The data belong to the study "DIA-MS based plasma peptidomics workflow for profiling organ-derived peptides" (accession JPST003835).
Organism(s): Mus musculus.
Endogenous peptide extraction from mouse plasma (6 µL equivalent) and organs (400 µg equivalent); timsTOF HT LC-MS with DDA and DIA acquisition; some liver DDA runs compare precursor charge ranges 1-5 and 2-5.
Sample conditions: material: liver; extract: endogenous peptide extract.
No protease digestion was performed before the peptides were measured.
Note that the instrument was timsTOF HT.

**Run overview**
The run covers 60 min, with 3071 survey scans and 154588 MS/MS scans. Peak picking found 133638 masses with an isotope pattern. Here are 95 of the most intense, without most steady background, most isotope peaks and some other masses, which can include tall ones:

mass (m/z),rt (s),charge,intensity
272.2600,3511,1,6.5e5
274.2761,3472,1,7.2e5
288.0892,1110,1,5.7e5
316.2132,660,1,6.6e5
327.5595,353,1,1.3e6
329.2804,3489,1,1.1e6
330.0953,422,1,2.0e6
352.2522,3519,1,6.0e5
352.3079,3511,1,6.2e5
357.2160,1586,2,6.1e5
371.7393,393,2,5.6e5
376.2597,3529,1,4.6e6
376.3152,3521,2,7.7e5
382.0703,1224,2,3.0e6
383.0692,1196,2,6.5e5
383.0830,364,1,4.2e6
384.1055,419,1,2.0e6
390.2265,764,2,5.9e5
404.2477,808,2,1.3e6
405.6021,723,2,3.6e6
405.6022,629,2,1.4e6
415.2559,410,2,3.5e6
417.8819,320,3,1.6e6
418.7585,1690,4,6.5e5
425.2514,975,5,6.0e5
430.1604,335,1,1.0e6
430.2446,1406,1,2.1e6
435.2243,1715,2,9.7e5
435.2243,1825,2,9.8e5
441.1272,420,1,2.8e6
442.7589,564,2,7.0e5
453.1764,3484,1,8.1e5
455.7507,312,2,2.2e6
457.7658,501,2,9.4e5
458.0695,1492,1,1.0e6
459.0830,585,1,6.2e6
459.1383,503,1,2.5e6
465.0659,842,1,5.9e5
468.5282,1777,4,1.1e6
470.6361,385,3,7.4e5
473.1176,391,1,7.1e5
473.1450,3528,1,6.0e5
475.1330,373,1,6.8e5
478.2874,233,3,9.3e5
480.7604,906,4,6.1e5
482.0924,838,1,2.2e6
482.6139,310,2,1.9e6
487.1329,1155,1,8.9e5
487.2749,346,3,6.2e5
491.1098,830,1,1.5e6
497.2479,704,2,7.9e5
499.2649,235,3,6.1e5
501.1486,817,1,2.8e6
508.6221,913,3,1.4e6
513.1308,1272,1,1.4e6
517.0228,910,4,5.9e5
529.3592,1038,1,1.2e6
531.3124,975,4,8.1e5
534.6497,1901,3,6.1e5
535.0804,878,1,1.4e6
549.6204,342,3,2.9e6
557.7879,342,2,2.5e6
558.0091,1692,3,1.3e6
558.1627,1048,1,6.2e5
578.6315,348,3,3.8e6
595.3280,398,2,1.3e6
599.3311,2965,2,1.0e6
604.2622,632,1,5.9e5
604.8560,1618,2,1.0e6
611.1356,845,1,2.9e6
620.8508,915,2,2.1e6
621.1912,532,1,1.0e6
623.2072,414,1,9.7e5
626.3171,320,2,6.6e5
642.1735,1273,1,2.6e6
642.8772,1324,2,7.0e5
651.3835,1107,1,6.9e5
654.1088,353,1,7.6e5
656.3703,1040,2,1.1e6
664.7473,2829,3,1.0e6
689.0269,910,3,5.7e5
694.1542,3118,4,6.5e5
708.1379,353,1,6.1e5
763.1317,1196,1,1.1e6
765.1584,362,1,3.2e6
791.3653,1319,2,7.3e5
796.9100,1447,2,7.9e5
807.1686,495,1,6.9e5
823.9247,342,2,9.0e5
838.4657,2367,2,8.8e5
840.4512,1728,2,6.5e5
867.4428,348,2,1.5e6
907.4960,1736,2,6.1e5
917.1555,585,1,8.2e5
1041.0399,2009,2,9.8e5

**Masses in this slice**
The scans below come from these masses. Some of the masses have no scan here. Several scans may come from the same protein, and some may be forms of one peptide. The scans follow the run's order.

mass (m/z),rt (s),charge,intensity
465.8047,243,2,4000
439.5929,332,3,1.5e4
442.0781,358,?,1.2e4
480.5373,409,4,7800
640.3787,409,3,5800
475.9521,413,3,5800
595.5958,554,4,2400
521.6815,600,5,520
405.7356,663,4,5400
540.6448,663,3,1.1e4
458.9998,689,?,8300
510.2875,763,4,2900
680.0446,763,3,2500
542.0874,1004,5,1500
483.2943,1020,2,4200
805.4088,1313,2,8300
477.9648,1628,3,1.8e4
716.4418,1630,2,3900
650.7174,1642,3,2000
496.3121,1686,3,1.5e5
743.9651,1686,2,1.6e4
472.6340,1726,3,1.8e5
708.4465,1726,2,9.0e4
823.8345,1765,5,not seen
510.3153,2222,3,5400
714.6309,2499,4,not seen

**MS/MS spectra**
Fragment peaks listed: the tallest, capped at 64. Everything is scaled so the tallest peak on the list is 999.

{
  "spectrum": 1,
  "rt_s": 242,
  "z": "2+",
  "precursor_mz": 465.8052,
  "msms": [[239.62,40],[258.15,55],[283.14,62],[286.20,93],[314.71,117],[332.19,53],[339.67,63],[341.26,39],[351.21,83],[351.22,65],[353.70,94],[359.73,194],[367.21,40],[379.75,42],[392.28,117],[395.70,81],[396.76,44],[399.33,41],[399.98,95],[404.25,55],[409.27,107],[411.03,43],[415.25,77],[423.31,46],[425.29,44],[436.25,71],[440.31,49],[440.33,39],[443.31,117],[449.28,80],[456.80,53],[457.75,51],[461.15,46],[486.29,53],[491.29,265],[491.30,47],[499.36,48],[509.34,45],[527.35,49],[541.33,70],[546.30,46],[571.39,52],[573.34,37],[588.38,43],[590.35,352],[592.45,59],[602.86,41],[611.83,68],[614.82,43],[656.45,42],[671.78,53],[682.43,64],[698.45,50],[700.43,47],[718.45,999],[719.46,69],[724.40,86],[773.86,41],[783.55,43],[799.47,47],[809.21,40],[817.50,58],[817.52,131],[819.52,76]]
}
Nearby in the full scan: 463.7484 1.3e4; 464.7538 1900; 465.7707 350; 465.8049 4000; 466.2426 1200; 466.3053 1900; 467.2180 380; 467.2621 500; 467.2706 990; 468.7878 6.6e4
Putative peptide: IVKVSKKE
Confidence in the match: high
Protein: ATP synthase F(1) complex subunit epsilon, mitochondrial (Atp5f1e, P56382)
Annotated peaks:
351.21 → y6-NH3 2+
359.73 → y6 2+
392.28 → b7 2+
404.25 → y3
440.33 → b4
456.80 → prec-H2O 2+
491.29 → y4
499.36 → a5
509.34 → b5-H2O
527.35 → b5
590.35 → y5
700.43 → y6-H2O
718.45 → y6
783.55 → b7
817.52 → y7

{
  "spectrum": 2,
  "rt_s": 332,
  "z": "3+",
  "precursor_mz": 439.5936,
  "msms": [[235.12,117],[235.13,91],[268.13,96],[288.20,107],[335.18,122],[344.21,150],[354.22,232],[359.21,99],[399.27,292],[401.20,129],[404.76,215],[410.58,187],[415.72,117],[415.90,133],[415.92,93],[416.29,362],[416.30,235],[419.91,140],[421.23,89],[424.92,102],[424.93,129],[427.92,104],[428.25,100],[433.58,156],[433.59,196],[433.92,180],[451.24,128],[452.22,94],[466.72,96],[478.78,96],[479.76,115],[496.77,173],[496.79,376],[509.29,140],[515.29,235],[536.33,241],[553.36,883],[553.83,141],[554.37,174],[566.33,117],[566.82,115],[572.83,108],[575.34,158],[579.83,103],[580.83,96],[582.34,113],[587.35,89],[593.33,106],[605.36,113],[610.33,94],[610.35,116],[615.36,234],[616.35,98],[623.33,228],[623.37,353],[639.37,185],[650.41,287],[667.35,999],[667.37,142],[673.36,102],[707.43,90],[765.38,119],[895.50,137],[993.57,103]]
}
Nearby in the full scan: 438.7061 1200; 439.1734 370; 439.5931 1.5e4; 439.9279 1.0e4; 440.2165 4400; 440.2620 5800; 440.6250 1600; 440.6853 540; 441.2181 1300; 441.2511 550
Putative peptide: APRPSTGPHKLR
Confidence in the match: high
Protein: Small ribosomal subunit protein eS4 (Rps4x, P62702)
Annotated peaks:
235.12 → internal PH
288.20 → y2
354.22 → y6 2+
399.27 → y3-NH3
416.30 → y3
433.58 → prec-H2O 3+
433.92 → prec-NH3 3+
451.24 → b9 2+
496.79 → y9 2+
509.29 → b5
515.29 → b10 2+
536.33 → y4-NH3
553.36 → y4
566.33 → y10-NH3 2+
582.34 → a6
610.33 → b6
623.37 → y11 2+
650.41 → y5
667.35 → b7
707.43 → y6
895.50 → y8

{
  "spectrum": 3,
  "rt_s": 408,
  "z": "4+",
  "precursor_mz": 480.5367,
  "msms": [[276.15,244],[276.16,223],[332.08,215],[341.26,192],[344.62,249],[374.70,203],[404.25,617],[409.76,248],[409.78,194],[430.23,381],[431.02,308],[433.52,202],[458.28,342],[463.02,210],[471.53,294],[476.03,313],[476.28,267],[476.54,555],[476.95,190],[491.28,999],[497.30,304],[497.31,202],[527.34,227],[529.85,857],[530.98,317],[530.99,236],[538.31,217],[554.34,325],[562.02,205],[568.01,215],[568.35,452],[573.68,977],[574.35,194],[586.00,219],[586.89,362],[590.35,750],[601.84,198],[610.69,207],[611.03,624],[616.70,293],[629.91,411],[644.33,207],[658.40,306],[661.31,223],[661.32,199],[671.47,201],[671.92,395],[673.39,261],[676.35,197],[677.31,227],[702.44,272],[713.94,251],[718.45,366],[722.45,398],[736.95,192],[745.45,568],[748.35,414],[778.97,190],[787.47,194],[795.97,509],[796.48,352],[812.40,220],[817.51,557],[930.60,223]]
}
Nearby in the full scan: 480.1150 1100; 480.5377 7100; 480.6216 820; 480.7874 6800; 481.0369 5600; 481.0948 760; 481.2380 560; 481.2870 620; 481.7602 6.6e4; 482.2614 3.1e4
Compared with scan 1, this peptide measures about 988.52 Da heavier. Shared peaks include scan 1's y3, y4, y5, y6 and y7.
Putative peptide: AEKTSGSSIKIVKVSKKE
Confidence in the match: high
Protein: ATP synthase F(1) complex subunit epsilon, mitochondrial (Atp5f1e, P56382)
Annotated peaks:
404.25 → y3
430.23 → b4
476.03 → prec-H2O 4+
476.28 → prec-NH3 4+
476.95 → b14 3+
491.28 → y4
497.31 → y14 3+
529.85 → y9 2+
530.99 → y15 3+
573.68 → y16 3+
590.35 → y5
616.70 → y17 3+
629.91 → y11 2+
661.31 → b7
718.45 → y6
736.95 → y14-NH3 2+
745.45 → y14 2+
748.35 → b8
787.47 → y15-NH3 2+
795.97 → y15 2+
817.51 → y7
930.60 → y8

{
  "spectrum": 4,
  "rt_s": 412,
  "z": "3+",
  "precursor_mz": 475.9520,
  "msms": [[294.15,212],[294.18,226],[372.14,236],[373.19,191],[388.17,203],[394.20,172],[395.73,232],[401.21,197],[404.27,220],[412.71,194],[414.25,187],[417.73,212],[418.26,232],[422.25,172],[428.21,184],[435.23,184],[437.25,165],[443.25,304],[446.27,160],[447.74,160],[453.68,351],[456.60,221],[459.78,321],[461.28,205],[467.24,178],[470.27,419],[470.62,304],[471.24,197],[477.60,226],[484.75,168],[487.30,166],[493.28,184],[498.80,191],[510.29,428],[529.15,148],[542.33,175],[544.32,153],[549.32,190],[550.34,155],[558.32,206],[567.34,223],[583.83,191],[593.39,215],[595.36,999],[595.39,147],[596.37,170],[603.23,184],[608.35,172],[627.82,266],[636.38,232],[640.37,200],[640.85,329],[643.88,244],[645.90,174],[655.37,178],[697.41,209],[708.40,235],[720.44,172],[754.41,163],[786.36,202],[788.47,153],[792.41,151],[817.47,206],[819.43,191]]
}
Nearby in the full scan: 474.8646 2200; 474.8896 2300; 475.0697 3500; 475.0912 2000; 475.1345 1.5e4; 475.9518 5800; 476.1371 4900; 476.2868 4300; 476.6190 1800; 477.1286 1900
Putative peptide: HVGKAVNQGKIFK
Confidence in the match: high
Protein: Elongation factor 1-gamma (Eef1g, Q9D8N0)
Annotated peaks:
294.15 → b3
294.18 → y2
417.73 → b8 2+
422.25 → b4
446.27 → internal GKIF
470.27 → prec-NH3 3+
493.28 → b5
510.29 → b10 2+
558.32 → b11-NH3 2+
595.36 → y11 2+
636.38 → y12-NH3 2+
640.37 → b12 2+
720.44 → y6
817.47 → y7-NH3

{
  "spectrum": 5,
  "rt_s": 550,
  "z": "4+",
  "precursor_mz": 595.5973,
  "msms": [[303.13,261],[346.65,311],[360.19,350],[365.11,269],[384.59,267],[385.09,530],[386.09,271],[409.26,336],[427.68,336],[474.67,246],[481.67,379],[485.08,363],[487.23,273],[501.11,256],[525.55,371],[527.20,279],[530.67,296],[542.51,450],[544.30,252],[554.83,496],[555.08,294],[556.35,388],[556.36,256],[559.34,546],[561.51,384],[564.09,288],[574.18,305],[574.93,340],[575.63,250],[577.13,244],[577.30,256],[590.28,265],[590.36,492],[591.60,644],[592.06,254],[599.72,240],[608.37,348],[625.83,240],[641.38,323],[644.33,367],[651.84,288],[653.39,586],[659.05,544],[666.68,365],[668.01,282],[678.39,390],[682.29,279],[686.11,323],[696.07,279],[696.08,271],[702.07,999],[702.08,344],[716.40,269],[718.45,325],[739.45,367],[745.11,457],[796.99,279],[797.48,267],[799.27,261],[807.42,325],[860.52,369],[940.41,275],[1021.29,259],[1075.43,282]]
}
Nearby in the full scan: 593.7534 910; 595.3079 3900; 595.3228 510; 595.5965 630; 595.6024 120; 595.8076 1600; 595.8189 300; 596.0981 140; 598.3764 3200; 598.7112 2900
Putative peptide: FKANAEKTSGSSIKIVKVSKKE
Confidence in the match: fairly high
Protein: ATP synthase F(1) complex subunit epsilon, mitochondrial (Atp5f1e, P56382)
Annotated peaks:
409.26 → y7 2+
590.36 → y5
678.39 → y19 3+
702.07 → y20 3+
702.08 → b20 3+
718.45 → y6

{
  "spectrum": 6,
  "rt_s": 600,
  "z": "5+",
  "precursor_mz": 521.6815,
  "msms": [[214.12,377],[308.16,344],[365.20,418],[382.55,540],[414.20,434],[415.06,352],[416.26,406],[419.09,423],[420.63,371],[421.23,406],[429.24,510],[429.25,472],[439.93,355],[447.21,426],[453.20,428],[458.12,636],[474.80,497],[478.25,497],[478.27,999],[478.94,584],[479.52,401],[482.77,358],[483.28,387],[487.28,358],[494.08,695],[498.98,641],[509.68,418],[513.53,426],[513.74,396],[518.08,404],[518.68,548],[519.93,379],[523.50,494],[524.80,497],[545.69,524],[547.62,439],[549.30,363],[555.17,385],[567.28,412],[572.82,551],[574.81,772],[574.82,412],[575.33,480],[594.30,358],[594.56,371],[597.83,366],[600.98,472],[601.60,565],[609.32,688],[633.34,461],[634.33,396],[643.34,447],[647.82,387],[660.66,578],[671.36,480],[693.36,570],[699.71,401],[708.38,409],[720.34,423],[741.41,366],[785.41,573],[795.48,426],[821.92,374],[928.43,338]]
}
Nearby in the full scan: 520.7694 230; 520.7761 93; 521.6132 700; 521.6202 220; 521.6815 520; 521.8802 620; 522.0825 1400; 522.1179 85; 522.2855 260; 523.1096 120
Putative peptide: HINQTLKEAHFHSLQHRGRPPT
Confidence in the match: fairly high
Protein: Protein FAM104A (Vcf1, Q3TYF6)
Annotated peaks:
365.20 → b3
429.24 → y11 3+
478.25 → y12 3+
482.77 → b8 2+
518.08 → prec-H2O 5+
547.62 → y14 3+
574.81 → y10 2+
594.30 → b5
633.34 → y16 3+
634.33 → y11-H2O 2+
643.34 → y11 2+
693.36 → b17 3+
708.38 → y12-NH3 2+
785.41 → y13 2+

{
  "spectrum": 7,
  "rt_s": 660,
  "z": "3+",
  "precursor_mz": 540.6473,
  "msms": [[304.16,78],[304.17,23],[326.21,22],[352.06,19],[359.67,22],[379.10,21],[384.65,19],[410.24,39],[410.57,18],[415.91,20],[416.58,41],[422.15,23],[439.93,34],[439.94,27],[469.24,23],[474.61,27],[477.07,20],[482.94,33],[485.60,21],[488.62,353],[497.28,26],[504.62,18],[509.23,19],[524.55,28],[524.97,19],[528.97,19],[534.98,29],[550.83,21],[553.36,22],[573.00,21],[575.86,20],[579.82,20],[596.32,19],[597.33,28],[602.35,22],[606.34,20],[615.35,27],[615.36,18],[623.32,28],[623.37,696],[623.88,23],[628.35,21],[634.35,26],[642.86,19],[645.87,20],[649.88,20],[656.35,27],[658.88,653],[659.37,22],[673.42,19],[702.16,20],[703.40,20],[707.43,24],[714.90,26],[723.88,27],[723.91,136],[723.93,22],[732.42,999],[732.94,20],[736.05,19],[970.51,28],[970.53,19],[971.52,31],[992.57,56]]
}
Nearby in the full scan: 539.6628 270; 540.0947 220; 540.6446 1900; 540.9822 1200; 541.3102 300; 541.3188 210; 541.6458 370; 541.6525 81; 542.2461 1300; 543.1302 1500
Relative to scan 2, this peptide measures about 303.16 Da heavier. The peaks in common include that scan's y4, y6 and y11 2+. Shifted by that mass: that scan's b7 to 970.51 (b10 here).
Putative peptide: GVFAPRPSTGPHKLR
Confidence in the match: high
Protein: Small ribosomal subunit protein eS4 (Rps4x, P62702)
Annotated peaks:
304.16 → b3
488.62 → y13 3+
553.36 → y4
596.32 → internal PRPSTG
623.37 → y11 2+
649.88 → y12-H2O 2+
658.88 → y12 2+
707.43 → y6
714.90 → b14-NH3 2+
723.91 → y13-NH3 2+
732.42 → y13 2+
970.51 → b10
971.52 → b10 isotope
992.57 → y9

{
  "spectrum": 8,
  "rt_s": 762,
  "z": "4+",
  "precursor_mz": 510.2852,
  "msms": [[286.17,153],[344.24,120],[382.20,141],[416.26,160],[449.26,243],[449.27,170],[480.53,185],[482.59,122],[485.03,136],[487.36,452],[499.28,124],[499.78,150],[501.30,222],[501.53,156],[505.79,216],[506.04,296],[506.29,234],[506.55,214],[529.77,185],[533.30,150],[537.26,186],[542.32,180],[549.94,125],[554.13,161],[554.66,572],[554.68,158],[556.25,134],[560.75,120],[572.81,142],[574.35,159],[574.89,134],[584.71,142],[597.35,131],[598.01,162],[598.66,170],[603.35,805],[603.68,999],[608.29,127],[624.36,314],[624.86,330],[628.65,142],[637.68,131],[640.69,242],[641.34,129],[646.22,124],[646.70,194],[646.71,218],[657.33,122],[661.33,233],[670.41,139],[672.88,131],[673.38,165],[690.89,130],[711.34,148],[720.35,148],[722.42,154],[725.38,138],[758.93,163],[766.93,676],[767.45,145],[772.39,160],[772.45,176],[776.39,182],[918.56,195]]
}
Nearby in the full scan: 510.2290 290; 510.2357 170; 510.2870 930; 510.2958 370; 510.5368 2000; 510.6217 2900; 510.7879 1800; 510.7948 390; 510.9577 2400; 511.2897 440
Putative peptide: TEFKANAEKTSGSSIKIVK
Confidence in the match: fairly high
Protein: ATP synthase F(1) complex subunit epsilon, mitochondrial (Atp5f1e, P56382)
Annotated peaks:
344.24 → y6 2+
416.26 → y8 2+
487.36 → y4
501.30 → y10-H2O 2+
505.79 → prec-H2O 4+
506.04 → prec-NH3 4+
506.29 → prec-NH3 4+ isotope
506.55 → prec-NH3 4+ 2nd isotope
574.35 → y11 2+
603.35 → y17 3+
603.68 → y17 3+ isotope
711.34 → b14-NH3 2+
722.42 → y14-H2O 2+
766.93 → y15 2+
776.39 → b15 2+
918.56 → y9

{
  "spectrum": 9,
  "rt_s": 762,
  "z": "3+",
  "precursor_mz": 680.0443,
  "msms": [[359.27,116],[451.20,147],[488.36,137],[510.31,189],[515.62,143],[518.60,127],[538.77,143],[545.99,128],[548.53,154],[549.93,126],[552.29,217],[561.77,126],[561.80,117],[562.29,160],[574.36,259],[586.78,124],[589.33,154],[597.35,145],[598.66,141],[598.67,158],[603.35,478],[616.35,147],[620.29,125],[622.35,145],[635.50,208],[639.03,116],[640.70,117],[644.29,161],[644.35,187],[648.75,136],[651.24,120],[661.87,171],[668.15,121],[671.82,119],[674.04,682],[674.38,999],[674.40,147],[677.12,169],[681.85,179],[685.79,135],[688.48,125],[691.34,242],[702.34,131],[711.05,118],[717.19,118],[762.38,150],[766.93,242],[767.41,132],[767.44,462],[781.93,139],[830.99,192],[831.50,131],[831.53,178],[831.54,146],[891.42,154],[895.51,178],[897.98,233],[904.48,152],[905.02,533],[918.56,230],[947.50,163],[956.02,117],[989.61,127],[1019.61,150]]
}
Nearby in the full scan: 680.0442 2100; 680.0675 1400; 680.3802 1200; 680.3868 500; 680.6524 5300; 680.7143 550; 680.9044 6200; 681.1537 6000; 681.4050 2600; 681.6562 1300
Same neutral mass as scan 8, at another charge and at about the same time. Recurring here: scan 8's y9, y11 2+, y15 2+ and y17 3+.
Putative peptide: TEFKANAEKTSGSSIKIVK
Confidence in the match: high
Protein: ATP synthase F(1) complex subunit epsilon, mitochondrial (Atp5f1e, P56382)
Annotated peaks:
359.27 → y3
510.31 → y10 2+
574.36 → y11 2+
603.35 → y17 3+
674.04 → prec-H2O 3+
674.38 → prec-NH3 3+
674.40 → y13 2+
691.34 → b6
762.38 → b7
766.93 → y15 2+
830.99 → y16 2+
831.53 → y8
891.42 → b8
895.51 → y17-H2O 2+
918.56 → y9
1019.61 → y10

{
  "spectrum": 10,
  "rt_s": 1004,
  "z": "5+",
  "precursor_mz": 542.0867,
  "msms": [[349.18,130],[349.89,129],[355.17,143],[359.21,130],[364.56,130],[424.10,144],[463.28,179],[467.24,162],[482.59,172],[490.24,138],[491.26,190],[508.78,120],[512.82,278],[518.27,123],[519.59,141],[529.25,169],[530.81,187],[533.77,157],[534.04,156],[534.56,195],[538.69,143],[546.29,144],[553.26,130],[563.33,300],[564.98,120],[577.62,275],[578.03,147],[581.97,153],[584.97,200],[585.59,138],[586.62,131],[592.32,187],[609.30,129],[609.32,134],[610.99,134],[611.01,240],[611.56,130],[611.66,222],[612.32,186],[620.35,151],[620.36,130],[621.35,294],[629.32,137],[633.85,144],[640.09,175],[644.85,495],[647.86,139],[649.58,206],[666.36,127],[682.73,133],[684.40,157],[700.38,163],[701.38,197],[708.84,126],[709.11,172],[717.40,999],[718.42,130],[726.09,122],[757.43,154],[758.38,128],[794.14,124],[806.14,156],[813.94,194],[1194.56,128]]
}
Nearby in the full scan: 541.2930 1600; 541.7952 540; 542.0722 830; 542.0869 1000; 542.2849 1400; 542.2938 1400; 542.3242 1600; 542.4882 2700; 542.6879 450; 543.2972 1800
Putative peptide: MKKGPNGYGFNLHSDKSKPGQFIR
Confidence in the match: fairly high
Protein: Na(+)/H(+) exchange regulatory cofactor NHE-RF1 (Nherf1, P70441)
Annotated peaks:
359.21 → y6 2+
467.24 → b9 2+
530.81 → y9 2+
538.69 → prec-NH3 5+
563.33 → y4
610.99 → y16 3+
620.35 → y5
700.38 → y12 2+
717.40 → y6
813.94 → y14 2+
1194.56 → b11

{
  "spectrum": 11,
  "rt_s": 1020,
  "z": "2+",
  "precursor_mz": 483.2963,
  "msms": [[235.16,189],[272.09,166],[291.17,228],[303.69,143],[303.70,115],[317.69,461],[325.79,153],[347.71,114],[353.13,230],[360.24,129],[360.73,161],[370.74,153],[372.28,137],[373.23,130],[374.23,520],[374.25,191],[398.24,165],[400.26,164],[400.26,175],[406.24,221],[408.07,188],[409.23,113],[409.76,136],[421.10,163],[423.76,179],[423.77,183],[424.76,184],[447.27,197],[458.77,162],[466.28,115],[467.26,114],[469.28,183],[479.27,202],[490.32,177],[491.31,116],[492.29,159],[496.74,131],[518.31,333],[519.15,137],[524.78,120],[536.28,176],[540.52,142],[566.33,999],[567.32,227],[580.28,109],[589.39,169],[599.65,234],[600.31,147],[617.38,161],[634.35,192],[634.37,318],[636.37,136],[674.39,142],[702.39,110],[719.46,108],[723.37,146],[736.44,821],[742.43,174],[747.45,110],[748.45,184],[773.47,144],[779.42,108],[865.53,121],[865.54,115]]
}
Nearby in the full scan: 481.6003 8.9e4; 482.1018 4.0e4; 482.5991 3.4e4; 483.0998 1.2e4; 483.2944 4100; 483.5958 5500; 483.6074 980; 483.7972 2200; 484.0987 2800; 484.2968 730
Putative peptide: TKGIPHLVT
Confidence in the match: high
Protein: Small ribosomal subunit protein eS4 (Rps4x, P62702)
Annotated peaks:
317.69 → b6 2+
374.23 → b7 2+
400.26 → b4
423.76 → b8 2+
447.27 → internal PHLV
469.28 → y4
566.33 → y5
634.37 → b6
719.46 → a7
736.44 → y7
747.45 → b7

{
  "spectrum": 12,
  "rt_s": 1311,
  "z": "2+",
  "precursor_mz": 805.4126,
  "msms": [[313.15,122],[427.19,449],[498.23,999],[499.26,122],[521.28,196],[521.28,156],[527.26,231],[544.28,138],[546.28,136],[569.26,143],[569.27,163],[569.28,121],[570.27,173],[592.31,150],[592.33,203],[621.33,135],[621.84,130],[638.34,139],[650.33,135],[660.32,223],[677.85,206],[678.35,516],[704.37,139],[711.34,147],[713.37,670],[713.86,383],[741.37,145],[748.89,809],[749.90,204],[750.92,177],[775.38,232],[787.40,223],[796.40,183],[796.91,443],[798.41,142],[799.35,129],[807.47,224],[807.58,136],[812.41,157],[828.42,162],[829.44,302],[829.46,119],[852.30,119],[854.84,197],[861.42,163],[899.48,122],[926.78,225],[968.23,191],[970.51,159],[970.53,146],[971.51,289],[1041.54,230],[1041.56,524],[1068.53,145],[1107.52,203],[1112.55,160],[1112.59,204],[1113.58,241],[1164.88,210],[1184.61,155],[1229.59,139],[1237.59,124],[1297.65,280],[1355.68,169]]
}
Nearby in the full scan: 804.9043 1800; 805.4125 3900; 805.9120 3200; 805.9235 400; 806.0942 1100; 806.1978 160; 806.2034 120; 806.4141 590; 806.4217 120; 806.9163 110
Putative peptide: [Acetyl]-AAAGGGAAAAAGRAYSFK
Confidence in the match: high
Protein: Ras-related protein Rab-21 (Rab21, P35282)
Annotated peaks:
313.15 → b4
427.19 → b6
498.23 → b7
521.28 → y10 2+
527.26 → y4-NH3
544.28 → y4
569.27 → b8
592.31 → y12 2+
677.85 → y15 2+
704.37 → y16-H2O 2+
711.34 → b10
713.37 → y16 2+
748.89 → y17 2+
796.40 → prec-H2O 2+
796.91 → prec-NH3 2+
828.42 → y7
899.48 → y8
970.51 → y9
1041.56 → y10
1112.59 → y11
1113.58 → y11 isotope
1229.59 → b15
1297.65 → y14

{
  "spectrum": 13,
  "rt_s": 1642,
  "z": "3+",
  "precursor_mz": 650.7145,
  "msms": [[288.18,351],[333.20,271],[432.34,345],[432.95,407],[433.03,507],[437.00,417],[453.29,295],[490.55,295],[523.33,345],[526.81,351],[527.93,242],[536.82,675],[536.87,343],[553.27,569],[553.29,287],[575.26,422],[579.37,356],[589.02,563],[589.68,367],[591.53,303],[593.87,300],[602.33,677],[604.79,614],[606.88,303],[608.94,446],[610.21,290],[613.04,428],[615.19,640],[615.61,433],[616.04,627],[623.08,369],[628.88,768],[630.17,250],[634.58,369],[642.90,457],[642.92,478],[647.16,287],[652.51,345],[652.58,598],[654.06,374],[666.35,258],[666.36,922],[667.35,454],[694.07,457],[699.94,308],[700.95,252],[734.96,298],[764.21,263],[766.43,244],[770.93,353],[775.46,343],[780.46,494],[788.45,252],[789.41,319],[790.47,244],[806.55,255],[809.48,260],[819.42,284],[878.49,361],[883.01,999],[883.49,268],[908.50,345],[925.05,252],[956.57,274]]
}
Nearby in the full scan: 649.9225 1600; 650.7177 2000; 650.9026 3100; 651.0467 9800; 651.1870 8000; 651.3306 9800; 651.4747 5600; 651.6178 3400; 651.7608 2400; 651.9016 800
Putative peptide: GKFMKPGKVVLVLAGRYS
Confidence in the match: fairly high
Protein: Large ribosomal subunit protein eL27 (Rpl27, P61358)
Annotated peaks:
333.20 → b3
536.82 → b10 2+
553.27 → y5
593.87 → y11-H2O 2+
642.90 → b12 2+
666.36 → y6
734.96 → b14 2+
809.48 → y15 2+
883.01 → y16 2+

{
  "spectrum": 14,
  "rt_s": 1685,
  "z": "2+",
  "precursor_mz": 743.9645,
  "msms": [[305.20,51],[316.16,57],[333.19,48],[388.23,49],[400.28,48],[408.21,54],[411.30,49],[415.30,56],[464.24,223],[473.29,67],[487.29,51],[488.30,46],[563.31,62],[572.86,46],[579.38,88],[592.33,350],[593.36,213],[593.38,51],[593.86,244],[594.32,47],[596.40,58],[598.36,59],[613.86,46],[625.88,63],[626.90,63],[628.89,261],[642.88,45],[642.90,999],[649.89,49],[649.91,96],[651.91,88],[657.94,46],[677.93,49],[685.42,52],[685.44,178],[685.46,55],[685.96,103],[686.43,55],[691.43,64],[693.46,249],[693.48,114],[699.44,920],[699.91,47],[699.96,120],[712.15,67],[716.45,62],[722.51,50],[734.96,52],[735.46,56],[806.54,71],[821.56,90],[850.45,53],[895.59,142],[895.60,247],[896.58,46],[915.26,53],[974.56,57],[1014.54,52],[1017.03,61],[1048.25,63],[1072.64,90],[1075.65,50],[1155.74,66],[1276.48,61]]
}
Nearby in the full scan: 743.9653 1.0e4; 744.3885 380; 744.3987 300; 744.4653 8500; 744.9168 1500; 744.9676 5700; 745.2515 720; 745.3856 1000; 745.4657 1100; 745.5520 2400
Putative peptide: GKFMKPGKVVLVLA
Confidence in the match: high
Protein: Large ribosomal subunit protein eL27 (Rpl27, P61358)
Annotated peaks:
305.20 → a3
316.16 → b3-NH3
333.19 → b3
411.30 → internal VVLV
464.24 → b4
487.29 → b9 2+
592.33 → b5
593.36 → b11 2+
593.86 → b11 2+ isotope
642.88 → y12-NH3 2+
642.90 → b12 2+
699.44 → b13 2+
734.96 → prec-H2O 2+
735.46 → prec-NH3 2+
895.60 → y9
1072.64 → b10

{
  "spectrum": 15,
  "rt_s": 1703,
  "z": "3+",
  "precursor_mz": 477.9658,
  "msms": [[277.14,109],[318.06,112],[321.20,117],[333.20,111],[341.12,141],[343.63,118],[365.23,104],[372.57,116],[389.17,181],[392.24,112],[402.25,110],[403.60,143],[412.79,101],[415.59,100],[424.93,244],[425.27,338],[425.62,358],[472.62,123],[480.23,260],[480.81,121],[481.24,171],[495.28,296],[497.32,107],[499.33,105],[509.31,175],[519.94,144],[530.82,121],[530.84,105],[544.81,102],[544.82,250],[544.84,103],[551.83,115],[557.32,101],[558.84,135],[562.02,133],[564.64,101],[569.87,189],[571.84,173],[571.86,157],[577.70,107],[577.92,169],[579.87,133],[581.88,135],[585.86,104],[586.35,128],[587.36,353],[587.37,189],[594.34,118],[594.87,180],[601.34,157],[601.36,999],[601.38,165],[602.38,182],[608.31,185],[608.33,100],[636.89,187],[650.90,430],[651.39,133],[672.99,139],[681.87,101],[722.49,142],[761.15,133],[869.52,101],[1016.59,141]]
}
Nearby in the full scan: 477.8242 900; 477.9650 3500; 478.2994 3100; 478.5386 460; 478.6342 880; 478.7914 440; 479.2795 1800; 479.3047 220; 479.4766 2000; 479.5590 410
Putative peptide: GKFM[Oxidation]KPGKVVLVL
Confidence in the match: high
Protein: Large ribosomal subunit protein eL27 (Rpl27, P61358)
Annotated peaks:
333.20 → b3
412.79 → y8 2+
480.23 → b4
495.28 → b9 2+
544.81 → b10 2+
601.36 → b11 2+
608.33 → b5
650.90 → b12 2+

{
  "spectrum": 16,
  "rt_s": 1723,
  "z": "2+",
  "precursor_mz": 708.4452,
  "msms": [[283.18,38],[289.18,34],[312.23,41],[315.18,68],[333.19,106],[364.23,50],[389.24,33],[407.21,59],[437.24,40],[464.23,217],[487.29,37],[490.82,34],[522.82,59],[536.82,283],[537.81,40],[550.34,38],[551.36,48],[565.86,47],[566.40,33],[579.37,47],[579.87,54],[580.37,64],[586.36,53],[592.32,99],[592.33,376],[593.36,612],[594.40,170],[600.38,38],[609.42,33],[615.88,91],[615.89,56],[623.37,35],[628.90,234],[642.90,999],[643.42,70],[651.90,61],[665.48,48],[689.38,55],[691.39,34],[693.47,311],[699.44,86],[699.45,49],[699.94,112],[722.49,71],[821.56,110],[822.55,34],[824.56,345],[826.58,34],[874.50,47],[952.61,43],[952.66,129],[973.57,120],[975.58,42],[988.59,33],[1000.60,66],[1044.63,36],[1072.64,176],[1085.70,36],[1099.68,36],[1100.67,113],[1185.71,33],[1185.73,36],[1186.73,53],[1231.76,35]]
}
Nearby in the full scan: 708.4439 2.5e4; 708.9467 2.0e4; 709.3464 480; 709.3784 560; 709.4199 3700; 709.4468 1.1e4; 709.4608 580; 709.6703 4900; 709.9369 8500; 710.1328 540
Compared with scan 15, the neutral mass is about 16.00 Da lighter. Shared peaks include that scan's b3. Shifted by that mass, divided by the ion's charge: scan 15's b4 to 464.23, b5 to 592.33, b9 2+ to 487.29, b10 2+ to 536.82, b11 2+ to 593.36.
Putative peptide: GKFMKPGKVVLVL
Confidence in the match: high
Protein: Large ribosomal subunit protein eL27 (Rpl27, P61358)
Annotated peaks:
315.18 → b3-H2O
333.19 → b3
407.21 → internal KFM
464.23 → b4
487.29 → b9 2+
536.82 → b10 2+
592.33 → b5
593.36 → b11 2+
594.40 → internal PGKVVL
615.88 → y11 2+
642.90 → b12 2+
689.38 → b6
699.44 → prec-H2O 2+
699.94 → prec-NH3 2+
824.56 → y8
874.50 → b8
952.66 → y9
973.57 → b9
1072.64 → b10
1185.73 → b11

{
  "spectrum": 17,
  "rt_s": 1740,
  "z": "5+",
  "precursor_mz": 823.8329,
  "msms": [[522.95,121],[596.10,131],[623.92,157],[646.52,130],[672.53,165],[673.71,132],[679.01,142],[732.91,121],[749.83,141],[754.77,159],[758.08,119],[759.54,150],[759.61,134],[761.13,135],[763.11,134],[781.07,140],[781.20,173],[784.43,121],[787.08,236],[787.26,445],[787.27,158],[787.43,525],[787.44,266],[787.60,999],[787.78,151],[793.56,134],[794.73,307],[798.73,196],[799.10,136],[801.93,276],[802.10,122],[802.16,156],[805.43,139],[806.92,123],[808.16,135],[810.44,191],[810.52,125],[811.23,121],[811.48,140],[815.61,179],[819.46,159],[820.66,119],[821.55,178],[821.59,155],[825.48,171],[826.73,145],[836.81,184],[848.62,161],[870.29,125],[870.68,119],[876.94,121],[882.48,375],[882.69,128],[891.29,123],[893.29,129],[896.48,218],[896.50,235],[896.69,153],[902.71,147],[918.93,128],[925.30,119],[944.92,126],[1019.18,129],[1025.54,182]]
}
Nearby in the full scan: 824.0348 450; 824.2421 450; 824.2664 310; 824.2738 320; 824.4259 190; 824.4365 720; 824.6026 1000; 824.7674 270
Putative peptide: no confident match

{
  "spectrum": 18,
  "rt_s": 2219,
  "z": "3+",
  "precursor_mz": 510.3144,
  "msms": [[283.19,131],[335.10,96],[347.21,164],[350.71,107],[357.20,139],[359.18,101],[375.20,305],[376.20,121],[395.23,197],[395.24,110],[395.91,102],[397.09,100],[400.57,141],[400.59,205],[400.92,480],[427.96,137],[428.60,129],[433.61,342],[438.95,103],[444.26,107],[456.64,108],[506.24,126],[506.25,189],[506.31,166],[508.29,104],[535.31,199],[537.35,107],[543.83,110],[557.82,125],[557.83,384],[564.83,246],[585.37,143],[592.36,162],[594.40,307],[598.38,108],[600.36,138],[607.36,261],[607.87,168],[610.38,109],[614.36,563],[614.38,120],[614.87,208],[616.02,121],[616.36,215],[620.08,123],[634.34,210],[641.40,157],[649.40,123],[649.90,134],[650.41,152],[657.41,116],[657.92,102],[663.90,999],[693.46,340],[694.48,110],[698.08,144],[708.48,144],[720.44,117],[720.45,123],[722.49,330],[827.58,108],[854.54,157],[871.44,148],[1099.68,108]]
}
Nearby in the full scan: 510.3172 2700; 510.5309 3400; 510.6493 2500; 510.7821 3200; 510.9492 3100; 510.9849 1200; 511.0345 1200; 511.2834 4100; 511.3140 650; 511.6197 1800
Against scan 14, the neutral mass is about 42.01 Da heavier. Shifted by that mass, divided by the ion's charge: scan 14's b3 to 375.20, b4 to 506.24, b5 to 634.34, b9 2+ to 508.29, b11 2+ to 614.36.
Putative peptide: [Acetyl]-GKFMKPGKVVLVLA
Confidence in the match: high
Protein: Large ribosomal subunit protein eL27 (Rpl27, P61358)
Annotated peaks:
347.21 → a3
357.20 → b3-H2O
375.20 → b3
506.24 → b4
508.29 → b9 2+
557.83 → b10 2+
594.40 → internal PGKVVL
614.36 → b11 2+
634.34 → b5
663.90 → b12 2+
720.45 → b13 2+

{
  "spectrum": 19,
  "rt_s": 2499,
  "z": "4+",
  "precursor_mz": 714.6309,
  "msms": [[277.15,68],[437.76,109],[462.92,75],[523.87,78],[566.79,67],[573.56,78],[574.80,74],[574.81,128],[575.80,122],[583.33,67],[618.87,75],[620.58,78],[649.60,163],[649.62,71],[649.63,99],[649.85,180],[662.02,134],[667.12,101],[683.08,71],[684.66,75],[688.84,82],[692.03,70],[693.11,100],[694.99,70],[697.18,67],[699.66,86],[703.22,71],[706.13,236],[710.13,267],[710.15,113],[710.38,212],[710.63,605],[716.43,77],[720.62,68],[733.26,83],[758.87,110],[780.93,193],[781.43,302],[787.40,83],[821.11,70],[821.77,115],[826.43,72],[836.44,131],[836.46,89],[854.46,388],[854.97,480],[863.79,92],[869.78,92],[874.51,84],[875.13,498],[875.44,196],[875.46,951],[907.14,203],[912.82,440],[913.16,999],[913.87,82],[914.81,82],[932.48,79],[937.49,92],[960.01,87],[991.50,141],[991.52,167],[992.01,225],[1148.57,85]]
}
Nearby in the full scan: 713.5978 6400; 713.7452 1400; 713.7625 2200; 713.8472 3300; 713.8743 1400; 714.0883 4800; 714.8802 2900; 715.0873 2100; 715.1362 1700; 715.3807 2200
Putative peptide: LYKQVLEPSFRQAFPNTNRWFLT
Confidence in the match: fairly high
Protein: Elongation factor 1-gamma (Eef1g, Q9D8N0)
Annotated peaks:
277.15 → b2
437.76 → b7 2+
574.80 → y9 2+
710.13 → prec-H2O 4+
710.38 → prec-NH3 4+
710.63 → prec-NH3 4+ isotope
780.93 → b13 2+
781.43 → b13 2+ isotope
836.44 → y6
854.46 → b14 2+
854.97 → b14 2+ isotope
874.51 → b7
875.13 → b21 3+
875.46 → b21 3+ isotope
912.82 → b22 3+
913.16 → b22 3+ isotope
914.81 → y22 3+
937.49 → y7
960.01 → b16 2+
991.50 → y16 2+
992.01 → y16 2+ isotope
1148.57 → y9

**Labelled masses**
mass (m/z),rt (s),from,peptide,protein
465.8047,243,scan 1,IVKVSKKE,Atp5f1e
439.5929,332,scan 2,APRPSTGPHKLR,Rps4x
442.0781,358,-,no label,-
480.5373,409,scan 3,AEKTSGSSIKIVKVSKKE,Atp5f1e
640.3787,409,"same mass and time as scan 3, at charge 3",AEKTSGSSIKIVKVSKKE,Atp5f1e
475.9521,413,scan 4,HVGKAVNQGKIFK,Eef1g
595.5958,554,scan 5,FKANAEKTSGSSIKIVKVSKKE,Atp5f1e
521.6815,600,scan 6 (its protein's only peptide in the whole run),HINQTLKEAHFHSLQHRGRPPT,Vcf1 (rests on one peptide)
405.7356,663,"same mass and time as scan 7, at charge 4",GVFAPRPSTGPHKLR,Rps4x
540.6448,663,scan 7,GVFAPRPSTGPHKLR,Rps4x
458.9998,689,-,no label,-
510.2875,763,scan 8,TEFKANAEKTSGSSIKIVK,Atp5f1e
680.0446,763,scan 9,TEFKANAEKTSGSSIKIVK,Atp5f1e
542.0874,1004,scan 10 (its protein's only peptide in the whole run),MKKGPNGYGFNLHSDKSKPGQFIR,Nherf1 (rests on one peptide)
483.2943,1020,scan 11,TKGIPHLVT,Rps4x
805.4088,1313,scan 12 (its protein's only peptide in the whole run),[Acetyl]-AAAGGGAAAAAGRAYSFK,Rab21 (rests on one peptide)
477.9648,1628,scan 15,GKFM[Oxidation]KPGKVVLVL,Rpl27
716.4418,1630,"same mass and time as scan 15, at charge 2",GKFM[Oxidation]KPGKVVLVL,Rpl27
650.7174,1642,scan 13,GKFMKPGKVVLVLAGRYS,Rpl27
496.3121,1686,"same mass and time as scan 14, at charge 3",GKFMKPGKVVLVLA,Rpl27
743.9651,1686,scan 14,GKFMKPGKVVLVLA,Rpl27
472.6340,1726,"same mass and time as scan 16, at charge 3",GKFMKPGKVVLVL,Rpl27
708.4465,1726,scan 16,GKFMKPGKVVLVL,Rpl27
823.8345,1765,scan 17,no label,-
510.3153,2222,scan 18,[Acetyl]-GKFMKPGKVVLVLA,Rpl27
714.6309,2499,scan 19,LYKQVLEPSFRQAFPNTNRWFLT,Eef1g

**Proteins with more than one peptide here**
- Scans 1, 3, 5, 8 and 9: 4 peptides of ATP synthase F(1) complex subunit epsilon, mitochondrial (Atp5f1e, P56382). These scans cover residues 29-52 of its 52 residues.
- Scans 2, 7 and 11: 3 peptides of Small ribosomal subunit protein eS4 (Rps4x, P62702). These scans cover residues 25-39 and 133-141 of its 263 residues.
- Scans 4 and 19: 2 peptides of Elongation factor 1-gamma (Eef1g, Q9D8N0). These scans cover residues 171-193 and 425-437 of its 437 residues.
- Scans 13, 14, 15, 16 and 18: 3 peptides of Large ribosomal subunit protein eL27 (Rpl27, P61358). These scans cover residues 2-19 of its 136 residues.